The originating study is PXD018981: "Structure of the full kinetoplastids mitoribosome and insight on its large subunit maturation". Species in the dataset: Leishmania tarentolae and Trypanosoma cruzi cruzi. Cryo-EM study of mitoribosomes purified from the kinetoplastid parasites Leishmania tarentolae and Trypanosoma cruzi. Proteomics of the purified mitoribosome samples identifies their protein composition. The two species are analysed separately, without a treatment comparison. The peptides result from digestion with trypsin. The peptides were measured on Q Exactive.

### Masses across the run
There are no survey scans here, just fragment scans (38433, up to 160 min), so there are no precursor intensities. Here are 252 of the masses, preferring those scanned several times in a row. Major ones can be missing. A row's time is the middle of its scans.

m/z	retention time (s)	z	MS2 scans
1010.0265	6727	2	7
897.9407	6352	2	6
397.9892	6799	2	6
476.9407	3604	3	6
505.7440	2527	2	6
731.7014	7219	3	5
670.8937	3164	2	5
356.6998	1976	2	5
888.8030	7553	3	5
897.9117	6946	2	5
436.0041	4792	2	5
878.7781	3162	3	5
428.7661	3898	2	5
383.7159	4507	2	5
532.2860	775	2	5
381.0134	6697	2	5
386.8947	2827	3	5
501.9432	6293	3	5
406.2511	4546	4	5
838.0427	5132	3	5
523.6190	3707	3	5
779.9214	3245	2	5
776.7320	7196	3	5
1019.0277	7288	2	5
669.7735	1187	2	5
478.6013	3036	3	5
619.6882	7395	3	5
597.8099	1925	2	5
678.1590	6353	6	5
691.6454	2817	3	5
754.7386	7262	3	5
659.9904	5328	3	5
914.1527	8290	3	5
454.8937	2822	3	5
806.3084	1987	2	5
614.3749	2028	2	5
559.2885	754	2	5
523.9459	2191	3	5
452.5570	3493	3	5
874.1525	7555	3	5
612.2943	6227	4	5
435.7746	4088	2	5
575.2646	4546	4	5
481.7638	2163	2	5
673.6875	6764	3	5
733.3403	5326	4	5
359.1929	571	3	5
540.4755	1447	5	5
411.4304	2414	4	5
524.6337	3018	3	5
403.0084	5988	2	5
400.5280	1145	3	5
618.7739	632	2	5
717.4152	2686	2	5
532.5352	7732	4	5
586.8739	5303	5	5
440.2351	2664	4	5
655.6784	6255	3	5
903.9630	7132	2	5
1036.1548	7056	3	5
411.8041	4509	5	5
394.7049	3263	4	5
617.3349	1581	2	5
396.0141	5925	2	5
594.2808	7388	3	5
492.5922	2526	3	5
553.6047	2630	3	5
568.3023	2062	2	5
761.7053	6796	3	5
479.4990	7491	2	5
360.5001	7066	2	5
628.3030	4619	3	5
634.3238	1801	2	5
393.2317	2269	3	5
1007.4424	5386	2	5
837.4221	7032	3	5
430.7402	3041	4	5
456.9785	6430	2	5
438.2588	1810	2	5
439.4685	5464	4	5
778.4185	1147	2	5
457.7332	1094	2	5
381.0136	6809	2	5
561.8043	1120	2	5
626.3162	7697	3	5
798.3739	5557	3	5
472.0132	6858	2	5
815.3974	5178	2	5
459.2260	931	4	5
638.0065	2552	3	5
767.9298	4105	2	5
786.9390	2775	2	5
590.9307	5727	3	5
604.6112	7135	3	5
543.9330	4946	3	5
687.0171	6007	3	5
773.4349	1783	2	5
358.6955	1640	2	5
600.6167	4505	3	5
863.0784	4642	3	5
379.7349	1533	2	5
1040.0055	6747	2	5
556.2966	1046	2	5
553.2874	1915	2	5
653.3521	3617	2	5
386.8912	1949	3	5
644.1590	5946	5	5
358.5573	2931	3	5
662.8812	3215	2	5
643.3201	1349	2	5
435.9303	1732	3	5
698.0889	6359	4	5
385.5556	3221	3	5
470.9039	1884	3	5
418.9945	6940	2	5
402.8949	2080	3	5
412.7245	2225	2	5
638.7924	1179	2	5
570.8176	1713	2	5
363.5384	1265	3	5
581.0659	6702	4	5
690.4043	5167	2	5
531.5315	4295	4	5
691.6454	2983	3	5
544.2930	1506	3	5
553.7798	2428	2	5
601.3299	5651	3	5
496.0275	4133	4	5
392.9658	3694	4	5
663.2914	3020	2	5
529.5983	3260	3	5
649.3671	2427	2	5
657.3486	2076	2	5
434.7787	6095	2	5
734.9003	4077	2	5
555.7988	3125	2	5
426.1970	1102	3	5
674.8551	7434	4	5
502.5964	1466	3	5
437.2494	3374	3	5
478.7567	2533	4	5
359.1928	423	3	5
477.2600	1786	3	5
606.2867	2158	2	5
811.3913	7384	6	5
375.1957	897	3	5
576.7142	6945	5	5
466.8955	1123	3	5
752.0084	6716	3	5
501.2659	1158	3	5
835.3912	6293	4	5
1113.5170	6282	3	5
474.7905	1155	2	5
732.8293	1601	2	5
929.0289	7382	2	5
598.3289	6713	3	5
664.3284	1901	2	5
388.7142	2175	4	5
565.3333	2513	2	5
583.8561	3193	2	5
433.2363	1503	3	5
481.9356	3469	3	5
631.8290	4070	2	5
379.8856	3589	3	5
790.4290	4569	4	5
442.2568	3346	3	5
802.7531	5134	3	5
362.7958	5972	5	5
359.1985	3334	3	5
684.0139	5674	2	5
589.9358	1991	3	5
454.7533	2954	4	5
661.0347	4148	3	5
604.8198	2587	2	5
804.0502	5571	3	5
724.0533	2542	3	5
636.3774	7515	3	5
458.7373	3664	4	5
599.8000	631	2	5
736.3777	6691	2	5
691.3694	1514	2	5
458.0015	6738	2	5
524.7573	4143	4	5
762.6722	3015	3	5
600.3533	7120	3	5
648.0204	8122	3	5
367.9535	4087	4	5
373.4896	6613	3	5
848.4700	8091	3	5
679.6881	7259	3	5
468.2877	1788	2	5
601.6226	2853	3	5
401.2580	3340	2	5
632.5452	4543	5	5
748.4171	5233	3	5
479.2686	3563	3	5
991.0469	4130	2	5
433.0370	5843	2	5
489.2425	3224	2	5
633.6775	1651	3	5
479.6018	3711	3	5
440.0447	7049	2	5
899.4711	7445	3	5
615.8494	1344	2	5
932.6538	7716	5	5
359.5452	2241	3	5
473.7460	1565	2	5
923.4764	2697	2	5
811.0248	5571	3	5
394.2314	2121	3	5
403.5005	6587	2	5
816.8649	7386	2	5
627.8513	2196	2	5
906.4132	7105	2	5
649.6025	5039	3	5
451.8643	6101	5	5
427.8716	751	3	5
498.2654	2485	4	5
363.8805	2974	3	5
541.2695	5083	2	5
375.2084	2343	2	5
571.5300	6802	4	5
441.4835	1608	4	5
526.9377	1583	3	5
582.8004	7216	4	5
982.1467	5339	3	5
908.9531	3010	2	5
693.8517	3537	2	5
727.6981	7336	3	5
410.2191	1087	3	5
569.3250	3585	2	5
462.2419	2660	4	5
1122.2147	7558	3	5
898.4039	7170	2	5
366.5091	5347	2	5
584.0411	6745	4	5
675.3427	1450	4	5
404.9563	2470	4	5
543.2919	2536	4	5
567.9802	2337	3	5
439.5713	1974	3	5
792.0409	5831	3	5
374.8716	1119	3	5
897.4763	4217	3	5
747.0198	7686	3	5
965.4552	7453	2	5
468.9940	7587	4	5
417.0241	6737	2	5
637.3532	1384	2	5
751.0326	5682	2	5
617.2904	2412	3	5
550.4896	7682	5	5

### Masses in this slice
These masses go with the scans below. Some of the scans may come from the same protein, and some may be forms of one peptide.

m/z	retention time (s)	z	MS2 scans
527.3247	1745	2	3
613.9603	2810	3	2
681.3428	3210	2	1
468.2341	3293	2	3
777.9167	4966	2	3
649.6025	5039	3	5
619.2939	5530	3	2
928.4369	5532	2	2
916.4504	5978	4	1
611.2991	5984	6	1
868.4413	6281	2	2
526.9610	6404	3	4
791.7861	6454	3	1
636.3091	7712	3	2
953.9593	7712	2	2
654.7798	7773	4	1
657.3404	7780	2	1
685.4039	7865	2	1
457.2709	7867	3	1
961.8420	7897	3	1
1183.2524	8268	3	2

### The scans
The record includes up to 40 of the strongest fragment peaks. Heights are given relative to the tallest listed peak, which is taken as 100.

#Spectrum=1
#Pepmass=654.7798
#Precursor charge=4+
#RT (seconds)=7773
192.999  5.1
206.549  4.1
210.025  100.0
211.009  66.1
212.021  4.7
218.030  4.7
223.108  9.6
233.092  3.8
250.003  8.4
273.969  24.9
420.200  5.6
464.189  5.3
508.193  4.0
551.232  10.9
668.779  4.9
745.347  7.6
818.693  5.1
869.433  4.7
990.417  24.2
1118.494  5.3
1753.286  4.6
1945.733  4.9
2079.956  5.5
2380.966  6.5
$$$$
Ranked matches:
- YSEDMRDVMEELQGGMSTHNMR, 0.60
- another sequence or form, 0.40
Protein: G domain-containing protein (ECC02_002690, A0A7J6YBE2, Trypanosoma cruzi), if the peptide is right
Assignments:
- y3, 420.200
- y6, 745.347
- y9, 990.417
- y10, 1118.494
- y10-NH3++, 551.232
- b2-H2O, 233.092
- a2, 223.108

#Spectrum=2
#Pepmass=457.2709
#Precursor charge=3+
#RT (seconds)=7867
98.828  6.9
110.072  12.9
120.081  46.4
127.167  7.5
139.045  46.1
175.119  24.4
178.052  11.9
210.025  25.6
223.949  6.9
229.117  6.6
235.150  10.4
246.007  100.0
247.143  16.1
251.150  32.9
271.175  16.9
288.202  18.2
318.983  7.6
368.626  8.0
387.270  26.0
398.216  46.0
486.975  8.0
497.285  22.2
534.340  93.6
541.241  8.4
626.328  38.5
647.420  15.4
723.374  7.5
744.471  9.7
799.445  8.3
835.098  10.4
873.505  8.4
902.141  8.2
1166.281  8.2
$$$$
Ranked matches:
- IHFVEPLFVLR, 0.99
Protein: 4-oxalocrotonate decarboxylase (C3747_41g54, A0A2V2WYM5, Trypanosoma cruzi)
Assignments:
- y1, 175.119
- y2, 288.202
- y3, 387.270
- y4, 534.340
- y5, 647.420
- y6, 744.471
- y7, 873.505
- b2, 251.150
- b3, 398.216
- b4, 497.285
- b5, 626.328
- b6, 723.374
- y2-NH3, 271.175
- int. VE, 229.117
- int. FV, 247.143
- immonium H, 110.072
- immonium F, 120.081

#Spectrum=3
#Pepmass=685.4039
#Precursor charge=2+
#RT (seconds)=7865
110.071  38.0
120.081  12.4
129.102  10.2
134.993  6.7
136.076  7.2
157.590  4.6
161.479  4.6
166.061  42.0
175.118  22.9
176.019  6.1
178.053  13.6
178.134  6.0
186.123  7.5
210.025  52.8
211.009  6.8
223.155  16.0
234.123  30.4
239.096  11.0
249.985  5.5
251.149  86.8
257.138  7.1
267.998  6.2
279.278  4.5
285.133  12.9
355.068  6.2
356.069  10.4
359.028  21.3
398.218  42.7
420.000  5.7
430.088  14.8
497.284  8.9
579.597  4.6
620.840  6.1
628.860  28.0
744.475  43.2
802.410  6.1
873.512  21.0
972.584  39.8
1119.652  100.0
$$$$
The same neutral mass as scan 2, at another charge and at about the same time. The peaks in common include scan 2's b2, b3, b4, y1, y6 and y7.
Ranked matches:
- IHFVEPLFVLR, 0.99
Protein: 4-oxalocrotonate decarboxylase (C3747_41g54, A0A2V2WYM5, Trypanosoma cruzi)
Assignments:
- y1, 175.118
- y6, 744.475
- y7, 873.512
- y8, 972.584
- y9, 1119.652
- y10++, 628.860
- b2, 251.149
- b3, 398.218
- b4, 497.284
- a2, 223.155
- int. HF-CO, 257.138
- int. HF, 285.133
- immonium H, 110.071
- immonium F, 120.081

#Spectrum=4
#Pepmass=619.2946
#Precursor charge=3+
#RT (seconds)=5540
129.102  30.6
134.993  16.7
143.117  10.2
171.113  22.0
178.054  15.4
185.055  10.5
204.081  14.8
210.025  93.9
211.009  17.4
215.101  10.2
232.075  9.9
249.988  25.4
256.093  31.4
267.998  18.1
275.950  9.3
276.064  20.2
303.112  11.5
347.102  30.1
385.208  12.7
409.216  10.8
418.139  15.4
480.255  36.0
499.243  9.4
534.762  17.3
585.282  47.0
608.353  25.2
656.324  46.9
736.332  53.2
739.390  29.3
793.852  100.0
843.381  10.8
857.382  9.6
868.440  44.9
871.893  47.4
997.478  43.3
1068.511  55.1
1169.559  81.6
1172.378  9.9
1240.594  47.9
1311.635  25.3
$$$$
Ranked matches:
- LGVDC(+57.02)AATAEEMKAAYR, 0.99
Protein: Putative heat shock protein (C3747_41g239, A0A2V2WYV3, Trypanosoma cruzi)
Assignments:
- y3, 409.216
- y4, 480.255
- y5, 608.353
- y6, 739.390
- y7, 868.440
- y8, 997.478
- y8++, 499.243
- y9, 1068.511
- y9++, 534.762
- y10, 1169.559
- y10++, 585.282
- y11, 1240.594
- y12, 1311.635
- y12++, 656.324
- y13++, 736.332
- y14++, 793.852
- y15++, 843.381
- y16++, 871.893
- b2, 171.113
- b4, 385.208
- a2, 143.117
- int. C(+57.02)A-CO, 204.081
- int. VD, 215.101
- int. C(+57.02)A, 232.075
- int. DC(+57.02), 276.064
- int. C(+57.02)AA, 303.112
- int. DC(+57.02)A, 347.102
- int. DC(+57.02)AA, 418.139

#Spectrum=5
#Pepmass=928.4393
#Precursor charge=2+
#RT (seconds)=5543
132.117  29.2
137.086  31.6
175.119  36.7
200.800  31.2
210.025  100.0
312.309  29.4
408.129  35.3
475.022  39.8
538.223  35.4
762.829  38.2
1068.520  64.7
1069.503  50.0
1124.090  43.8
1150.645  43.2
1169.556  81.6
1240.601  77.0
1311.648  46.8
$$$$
Same neutral mass as scan 4, at another charge and at about the same time. The peaks in common include that scan's y9, y10, y11 and y12.
Ranked matches:
- LGVDC(+57.02)AATAEEMKAAYR, 0.90
Protein: Putative heat shock protein (C3747_41g239, A0A2V2WYV3, Trypanosoma cruzi)
Assignments:
- y1, 175.119
- y9, 1068.520
- y10, 1169.556
- y11, 1240.601
- y12, 1311.648

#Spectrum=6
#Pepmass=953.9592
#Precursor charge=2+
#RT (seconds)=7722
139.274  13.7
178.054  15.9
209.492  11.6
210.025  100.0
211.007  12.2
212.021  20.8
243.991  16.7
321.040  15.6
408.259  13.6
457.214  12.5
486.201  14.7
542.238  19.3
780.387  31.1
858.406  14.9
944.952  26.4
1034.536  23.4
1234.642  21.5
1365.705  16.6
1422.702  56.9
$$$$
Ranked matches:
- EAFHGMSIDQVIFQER, 0.90
Protein: Putative heat shock protein (C3747_41g239, A0A2V2WYV3, Trypanosoma cruzi)
Assignments:
- y8, 1034.536
- y10, 1234.642
- y11, 1365.705
- y12, 1422.702
- y13++, 780.387
- b5, 542.238
- b15-NH3++, 858.406
- precursor-H2O++, 944.952

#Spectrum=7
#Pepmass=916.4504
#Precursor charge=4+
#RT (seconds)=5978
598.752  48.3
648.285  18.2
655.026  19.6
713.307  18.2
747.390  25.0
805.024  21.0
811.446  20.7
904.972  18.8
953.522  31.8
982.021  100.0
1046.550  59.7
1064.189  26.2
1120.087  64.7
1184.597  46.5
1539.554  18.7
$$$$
Ranked matches:
- MGPTSHVNEENVEFEGPSTPTRGDLPKHFPTVR, 0.60
- another sequence or form, 0.40
Protein: Putative heat shock protein (C3747_41g239, A0A2V2WYV3, Trypanosoma cruzi), if the peptide is right
Assignments:
- y17++, 953.522
- y18++, 982.021
- y18+++, 655.026
- y19++, 1046.550
- y20++, 1120.087
- y21++, 1184.597
- b11++, 598.752
- b12++, 648.285

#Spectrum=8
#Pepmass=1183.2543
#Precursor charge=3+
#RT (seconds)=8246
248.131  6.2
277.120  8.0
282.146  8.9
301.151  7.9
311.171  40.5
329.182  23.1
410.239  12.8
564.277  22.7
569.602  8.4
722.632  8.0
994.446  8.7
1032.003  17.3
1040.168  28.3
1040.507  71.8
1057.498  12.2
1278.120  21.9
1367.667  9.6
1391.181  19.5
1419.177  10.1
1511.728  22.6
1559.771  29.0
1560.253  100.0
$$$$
Ranked matches:
- LQSVPPSGPQ(+0.98)PPPSDYMPFRPFYGWFAPAGVR isolated at M+1, 0.35
- LQSVPPSGPQPPPSDYMPFRPFYGWFAPAGVR isolated at M+2, 0.25
- another sequence or form, 0.40
Deamidation and a 13C precursor both add about 1 Da.
Protein: Putative heat shock protein (C3747_41g239, A0A2V2WYV3, Trypanosoma cruzi), if the peptide is right
Assignments (first sequence):
- y12, 1367.667
- y22++, 1278.120
- y24++, 1391.181
- y27++, 1511.728
- y28++, 1560.253
- b3, 329.182
- b3-H2O, 311.171
- b4-H2O, 410.239
- int. PPS, 282.146

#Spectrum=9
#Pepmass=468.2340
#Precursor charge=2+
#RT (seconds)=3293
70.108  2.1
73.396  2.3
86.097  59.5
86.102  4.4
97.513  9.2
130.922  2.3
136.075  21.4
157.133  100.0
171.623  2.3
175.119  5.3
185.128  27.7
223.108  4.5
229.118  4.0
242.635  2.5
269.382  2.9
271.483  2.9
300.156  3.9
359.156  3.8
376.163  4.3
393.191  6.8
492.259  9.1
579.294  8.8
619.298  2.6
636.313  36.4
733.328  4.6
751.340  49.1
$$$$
Ranked matches:
- ALDGSVMSR, 0.99
Protein: Putative heat shock protein (C3747_41g239, A0A2V2WYV3, Trypanosoma cruzi)
Assignments:
- y1, 175.119
- y3, 393.191
- y4, 492.259
- y5, 579.294
- y6, 636.313
- y7, 751.340
- b2, 185.128
- b3, 300.156
- y3-NH3, 376.163
- y7-H2O, 733.328
- a2, 157.133
- int. LD, 229.118
- int. DGSV, 359.156
- immonium L/I, 86.097

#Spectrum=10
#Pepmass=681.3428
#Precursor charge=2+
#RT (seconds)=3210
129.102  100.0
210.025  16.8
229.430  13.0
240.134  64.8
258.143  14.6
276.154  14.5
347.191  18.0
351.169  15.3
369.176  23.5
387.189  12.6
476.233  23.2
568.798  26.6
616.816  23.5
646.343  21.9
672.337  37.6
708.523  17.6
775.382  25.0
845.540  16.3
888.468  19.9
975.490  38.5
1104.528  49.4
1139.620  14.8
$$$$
Ranked matches:
- EKESLEAVEAEK, 0.99
Protein: Uncharacterized protein (C3747_64g100, A0A2V2WQN9, Trypanosoma cruzi)
Assignments:
- y2, 276.154
- y3, 347.191
- y4, 476.233
- y6, 646.343
- y7, 775.382
- y8, 888.468
- y9, 975.490
- y10, 1104.528
- y11++, 616.816
- b2, 258.143
- b3, 387.189
- y1-H2O, 129.102
- b2-H2O, 240.134
- b3-H2O, 369.176
- precursor-H2O++, 672.337

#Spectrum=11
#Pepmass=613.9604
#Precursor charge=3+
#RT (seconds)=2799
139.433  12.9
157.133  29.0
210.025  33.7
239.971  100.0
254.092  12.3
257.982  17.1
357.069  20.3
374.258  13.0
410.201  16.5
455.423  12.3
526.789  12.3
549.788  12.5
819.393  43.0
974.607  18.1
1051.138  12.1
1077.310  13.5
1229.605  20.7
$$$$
Ranked matches:
- ALEC(+57.02)HPDVVSDDQKAR, 0.60
- another sequence or form, 0.40
Protein: Putative heat shock protein (C3747_41g239, A0A2V2WYV3, Trypanosoma cruzi), if the peptide is right
Assignments:
- y3, 374.258
- y7, 819.393
- y7++, 410.201
- y11, 1229.605
- a2, 157.133

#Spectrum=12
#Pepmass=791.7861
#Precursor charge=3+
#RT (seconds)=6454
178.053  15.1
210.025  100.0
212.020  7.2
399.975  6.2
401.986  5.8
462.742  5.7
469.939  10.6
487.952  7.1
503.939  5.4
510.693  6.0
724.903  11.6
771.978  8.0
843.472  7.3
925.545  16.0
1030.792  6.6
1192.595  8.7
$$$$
Ranked matches:
- AFNSNIRELFKKPLVQNNIK, 0.60
- another sequence or form, 0.40
Protein: Uncharacterized protein (C3747_64g100, A0A2V2WQN9, Trypanosoma cruzi), if the peptide is right
Assignments:
- y8, 925.545
- b10, 1192.595
- b12++, 724.903

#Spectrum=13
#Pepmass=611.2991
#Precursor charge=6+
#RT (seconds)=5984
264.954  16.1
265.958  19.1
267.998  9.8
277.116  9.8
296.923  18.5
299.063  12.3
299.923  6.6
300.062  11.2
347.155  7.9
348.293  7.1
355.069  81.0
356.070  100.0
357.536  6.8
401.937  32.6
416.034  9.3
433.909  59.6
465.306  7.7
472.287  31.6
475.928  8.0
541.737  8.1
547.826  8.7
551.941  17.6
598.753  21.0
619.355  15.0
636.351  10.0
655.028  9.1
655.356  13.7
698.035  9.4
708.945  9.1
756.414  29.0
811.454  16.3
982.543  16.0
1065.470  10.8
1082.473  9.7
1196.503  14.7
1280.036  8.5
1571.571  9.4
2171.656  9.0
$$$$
Ranked matches:
- MGPTSHVNEENVEFEGPSTPTRGDLPKHFPTVR, 0.90
Protein: Putative heat shock protein (C3747_41g239, A0A2V2WYV3, Trypanosoma cruzi)
Assignments:
- y4, 472.287
- y5, 619.355
- y6, 756.414
- y9++, 547.826
- y18+++, 655.028
- y19+++, 698.035
- b10++, 541.737
- b11, 1196.503
- b11++, 598.753
- y18+++ 13C, 655.356

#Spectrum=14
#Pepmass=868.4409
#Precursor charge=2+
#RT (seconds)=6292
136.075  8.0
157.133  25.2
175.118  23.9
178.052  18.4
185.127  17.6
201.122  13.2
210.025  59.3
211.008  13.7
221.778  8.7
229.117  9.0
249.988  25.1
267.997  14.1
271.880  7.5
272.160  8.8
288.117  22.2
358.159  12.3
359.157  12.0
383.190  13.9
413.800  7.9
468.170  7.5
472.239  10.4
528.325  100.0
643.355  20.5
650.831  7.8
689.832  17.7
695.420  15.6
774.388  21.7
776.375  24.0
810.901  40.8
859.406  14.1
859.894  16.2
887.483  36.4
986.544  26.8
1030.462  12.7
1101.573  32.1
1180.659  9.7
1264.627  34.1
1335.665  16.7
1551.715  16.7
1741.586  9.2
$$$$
Ranked matches:
- AISEAYDVLMDPQKR, 0.99
Protein: Putative heat shock protein (C3747_41g239, A0A2V2WYV3, Trypanosoma cruzi)
Assignments:
- y1, 175.118
- y4, 528.325
- y5, 643.355
- y6, 774.388
- y7, 887.483
- y8, 986.544
- y9, 1101.573
- y10, 1264.627
- y11, 1335.665
- y13++, 776.375
- b2, 185.127
- b3, 272.160
- b5, 472.239
- b4-H2O, 383.190
- a2, 157.133
- int. IS, 201.122
- int. SEA, 288.117
- immonium Y, 136.075

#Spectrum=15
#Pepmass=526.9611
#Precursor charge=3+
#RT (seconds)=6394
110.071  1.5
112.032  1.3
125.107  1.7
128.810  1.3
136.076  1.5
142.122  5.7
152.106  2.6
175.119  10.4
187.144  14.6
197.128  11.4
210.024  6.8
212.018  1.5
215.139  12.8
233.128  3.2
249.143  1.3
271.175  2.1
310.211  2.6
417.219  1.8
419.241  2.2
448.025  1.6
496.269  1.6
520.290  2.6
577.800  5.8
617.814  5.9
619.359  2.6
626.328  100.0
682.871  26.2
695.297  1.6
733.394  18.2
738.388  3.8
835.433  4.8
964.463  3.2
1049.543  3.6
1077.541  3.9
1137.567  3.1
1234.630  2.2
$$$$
Ranked matches:
- LTIPYRSEVTMLR, 0.99
Protein: Uncharacterized protein (C3747_64g100, A0A2V2WQN9, Trypanosoma cruzi)
Assignments:
- y1, 175.119
- y3, 419.241
- y4, 520.290
- y5, 619.359
- y7, 835.433
- y8++, 496.269
- y9++, 577.800
- y10++, 626.328
- y11++, 682.871
- y12++, 733.394
- b2, 215.139
- y2-NH3, 271.175
- y9-NH3, 1137.567
- y10-NH3, 1234.630
- y10-NH3++, 617.814
- b2-H2O, 197.128
- b3-H2O, 310.211
- a2, 187.144
- immonium Y, 136.076

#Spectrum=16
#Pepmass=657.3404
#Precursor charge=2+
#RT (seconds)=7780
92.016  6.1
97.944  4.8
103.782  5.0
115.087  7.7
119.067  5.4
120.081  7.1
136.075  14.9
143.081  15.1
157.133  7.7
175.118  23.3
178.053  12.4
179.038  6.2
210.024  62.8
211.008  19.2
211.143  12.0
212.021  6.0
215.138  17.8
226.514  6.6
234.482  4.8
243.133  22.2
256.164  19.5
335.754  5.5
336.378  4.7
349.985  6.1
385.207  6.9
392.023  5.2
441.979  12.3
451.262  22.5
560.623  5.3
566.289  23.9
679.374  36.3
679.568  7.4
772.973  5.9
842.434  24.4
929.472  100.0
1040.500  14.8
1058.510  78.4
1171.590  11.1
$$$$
Ranked matches:
- AAIESYIDYLR, 0.99
Protein: 4-oxalocrotonate decarboxylase (C3747_41g54, A0A2V2WYM5, Trypanosoma cruzi)
Assignments:
- y1, 175.118
- y3, 451.262
- y4, 566.289
- y5, 679.374
- y6, 842.434
- y7, 929.472
- y8, 1058.510
- y9, 1171.590
- b2, 143.081
- b3, 256.164
- b4, 385.207
- y8-H2O, 1040.500
- a2, 115.087
- int. IE-CO, 215.138
- int. IE, 243.133
- immonium Y, 136.075

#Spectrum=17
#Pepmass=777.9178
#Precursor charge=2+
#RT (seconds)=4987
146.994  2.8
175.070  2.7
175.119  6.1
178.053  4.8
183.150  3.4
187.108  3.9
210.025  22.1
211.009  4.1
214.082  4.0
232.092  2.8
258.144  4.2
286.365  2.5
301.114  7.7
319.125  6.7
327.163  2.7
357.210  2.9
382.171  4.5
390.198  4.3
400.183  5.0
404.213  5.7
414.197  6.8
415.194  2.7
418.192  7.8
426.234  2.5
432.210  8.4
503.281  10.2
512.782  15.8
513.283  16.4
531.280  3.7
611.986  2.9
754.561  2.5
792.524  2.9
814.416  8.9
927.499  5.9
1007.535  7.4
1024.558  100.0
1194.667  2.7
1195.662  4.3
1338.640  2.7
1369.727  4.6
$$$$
Ranked matches:
- VSSSGIPIANYYKR, 0.99
Protein: Putative heat shock protein (C3747_41g239, A0A2V2WYV3, Trypanosoma cruzi)
Assignments:
- y1, 175.119
- y6, 814.416
- y7, 927.499
- y8, 1024.558
- y8++, 512.782
- y10, 1194.667
- b2, 187.108
- b5, 418.192
- b6, 531.280
- y8-NH3, 1007.535
- b5-H2O, 400.183
- a5, 390.198
- a6, 503.281
- int. SS, 175.070
- int. SSG-H2O, 214.082
- int. SSG, 232.092
- int. SGI, 258.144
- int. SSSG, 319.125
- y8++ 13C, 513.283

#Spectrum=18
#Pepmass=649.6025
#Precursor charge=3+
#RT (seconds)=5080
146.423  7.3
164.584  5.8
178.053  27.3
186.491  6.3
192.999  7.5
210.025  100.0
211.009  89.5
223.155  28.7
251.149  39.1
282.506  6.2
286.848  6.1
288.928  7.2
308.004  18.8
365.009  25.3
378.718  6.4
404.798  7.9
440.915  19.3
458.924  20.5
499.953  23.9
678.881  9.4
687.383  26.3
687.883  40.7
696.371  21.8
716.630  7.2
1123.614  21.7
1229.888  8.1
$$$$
Ranked matches: not identified

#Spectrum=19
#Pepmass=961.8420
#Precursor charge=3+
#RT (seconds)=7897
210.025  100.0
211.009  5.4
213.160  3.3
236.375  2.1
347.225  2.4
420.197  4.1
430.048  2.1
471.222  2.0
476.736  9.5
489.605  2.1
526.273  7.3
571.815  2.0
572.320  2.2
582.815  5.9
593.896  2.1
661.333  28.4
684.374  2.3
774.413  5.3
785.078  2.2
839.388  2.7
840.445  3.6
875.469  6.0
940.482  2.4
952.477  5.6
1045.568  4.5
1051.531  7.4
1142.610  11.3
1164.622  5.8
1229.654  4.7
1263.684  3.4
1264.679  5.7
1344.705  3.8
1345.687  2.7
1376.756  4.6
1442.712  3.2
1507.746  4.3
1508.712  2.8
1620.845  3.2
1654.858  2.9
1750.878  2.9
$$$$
Ranked matches:
- LVPVC(+57.02)RDPNIVLYDSPGLTLPGC(+57.02)LSK, 0.99
Protein: G domain-containing protein (ECC02_002690, A0A7J6YBE2, Trypanosoma cruzi)
Assignments:
- y3, 347.225
- y6, 661.333
- y7, 774.413
- y8, 875.469
- y10, 1045.568
- y11, 1142.610
- y11++, 571.815
- y12, 1229.654
- y13, 1344.705
- y14, 1507.746
- y15, 1620.845
- b2, 213.160
- b7, 840.445
- b9, 1051.531
- b9++, 526.273
- b10, 1164.622
- b10++, 582.815
- b11, 1263.684
- b12, 1376.756
- b14, 1654.858
- y11++ 13C, 572.320

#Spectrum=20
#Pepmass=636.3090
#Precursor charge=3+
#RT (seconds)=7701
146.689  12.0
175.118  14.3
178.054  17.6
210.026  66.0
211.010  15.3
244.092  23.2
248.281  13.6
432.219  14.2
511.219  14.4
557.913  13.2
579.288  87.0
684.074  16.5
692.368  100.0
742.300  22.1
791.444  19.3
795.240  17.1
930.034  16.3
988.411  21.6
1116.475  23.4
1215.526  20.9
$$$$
Ranked matches:
- EAFHGMSIDQVIFQER, 0.90
Protein: Putative heat shock protein (C3747_41g239, A0A2V2WYV3, Trypanosoma cruzi)
Assignments:
- y1, 175.118
- y3, 432.219
- y4, 579.288
- y5, 692.368
- y6, 791.444
- b9, 988.411
- b10, 1116.475
- b11, 1215.526
- b7-H2O, 742.300
- int. DQ, 244.092

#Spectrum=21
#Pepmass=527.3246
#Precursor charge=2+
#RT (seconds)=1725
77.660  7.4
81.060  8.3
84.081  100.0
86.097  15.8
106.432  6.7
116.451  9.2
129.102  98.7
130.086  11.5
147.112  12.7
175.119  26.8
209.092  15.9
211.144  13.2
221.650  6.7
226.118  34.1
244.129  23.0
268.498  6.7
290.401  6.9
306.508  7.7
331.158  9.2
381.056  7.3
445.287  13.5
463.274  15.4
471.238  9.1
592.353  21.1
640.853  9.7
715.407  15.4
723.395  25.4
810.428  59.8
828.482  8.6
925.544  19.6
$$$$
Ranked matches:
- KPLVQNNIK, 0.90
Protein: Uncharacterized protein (C3747_64g100, A0A2V2WQN9, Trypanosoma cruzi)
Assignments:
- y1, 147.112
- y6, 715.407
- y7, 828.482
- y8, 925.544
- y8++, 463.274
- y1-H2O, 129.102
- y1-NH3, 130.086
- b4-NH3++, 211.144
- immonium K-NH3, 84.081
- immonium L/I, 86.097
Further peaks fit a co-eluting peptide: DKSMFAAKR (2+, m/z 527.28): y1 175.119, b2 244.129, b3 331.158, y4 445.287, y5 592.353, y6 723.395, y7 810.428

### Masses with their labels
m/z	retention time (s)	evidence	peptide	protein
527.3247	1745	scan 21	KPLVQNNIK	Uncharacterized protein (A0A2V2WQN9)
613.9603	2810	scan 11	ALEC(+57.02)HPDVVSDDQKAR (uncertain)	Putative heat shock protein (A0A2V2WYV3), if the peptide is right
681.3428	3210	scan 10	EKESLEAVEAEK	Uncharacterized protein (A0A2V2WQN9)
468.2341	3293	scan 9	ALDGSVMSR	Putative heat shock protein (A0A2V2WYV3)
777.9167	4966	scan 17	VSSSGIPIANYYKR	Putative heat shock protein (A0A2V2WYV3)
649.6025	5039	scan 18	not assigned	-
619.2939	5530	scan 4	LGVDC(+57.02)AATAEEMKAAYR	Putative heat shock protein (A0A2V2WYV3)
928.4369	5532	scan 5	LGVDC(+57.02)AATAEEMKAAYR	Putative heat shock protein (A0A2V2WYV3)
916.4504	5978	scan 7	MGPTSHVNEENVEFEGPSTPTRGDLPKHFPTVR (uncertain)	Putative heat shock protein (A0A2V2WYV3), if the peptide is right
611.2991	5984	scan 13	MGPTSHVNEENVEFEGPSTPTRGDLPKHFPTVR	Putative heat shock protein (A0A2V2WYV3)
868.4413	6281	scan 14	AISEAYDVLMDPQKR	Putative heat shock protein (A0A2V2WYV3)
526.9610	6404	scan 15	LTIPYRSEVTMLR	Uncharacterized protein (A0A2V2WQN9)
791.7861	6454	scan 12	AFNSNIRELFKKPLVQNNIK (uncertain)	Uncharacterized protein (A0A2V2WQN9), if the peptide is right
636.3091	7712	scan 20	EAFHGMSIDQVIFQER	Putative heat shock protein (A0A2V2WYV3)
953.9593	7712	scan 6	EAFHGMSIDQVIFQER	Putative heat shock protein (A0A2V2WYV3)
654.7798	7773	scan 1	YSEDMRDVMEELQGGMSTHNMR (uncertain)	G domain-containing protein (A0A7J6YBE2), if the peptide is right
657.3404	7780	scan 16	AAIESYIDYLR	4-oxalocrotonate decarboxylase (A0A2V2WYM5)
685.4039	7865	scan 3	IHFVEPLFVLR	4-oxalocrotonate decarboxylase (A0A2V2WYM5)
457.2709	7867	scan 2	IHFVEPLFVLR	4-oxalocrotonate decarboxylase (A0A2V2WYM5)
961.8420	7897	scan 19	LVPVC(+57.02)RDPNIVLYDSPGLTLPGC(+57.02)LSK	G domain-containing protein (A0A7J6YBE2)
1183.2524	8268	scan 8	LQSVPPSGPQ(+0.98)PPPSDYMPFRPFYGWFAPAGVR isolated at M+1 (only a guess)	Putative heat shock protein (A0A2V2WYV3), if the peptide is right

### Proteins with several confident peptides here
- Scans 2, 3 and 16: 2 peptides of 4-oxalocrotonate decarboxylase (C3747_41g54, A0A2V2WYM5, Trypanosoma cruzi). These scans cover residues 14-24 and 108-118 of its 267 residues.
- Scans 4, 5, 6, 9, 13, 14, 17 and 20: 6 peptides of Putative heat shock protein (C3747_41g239, A0A2V2WYV3, Trypanosoma cruzi). These scans cover residues 37-67, 92-106, 161-176 and 267-308 of its 335 residues. Scans 7, 8 and 11 may belong here too.
- Scans 10, 15 and 21: 3 peptides of Uncharacterized protein (C3747_64g100, A0A2V2WQN9, Trypanosoma cruzi). These scans cover residues 26-38, 55-63 and 159-170 of its 243 residues. Scan 12 may belong here too.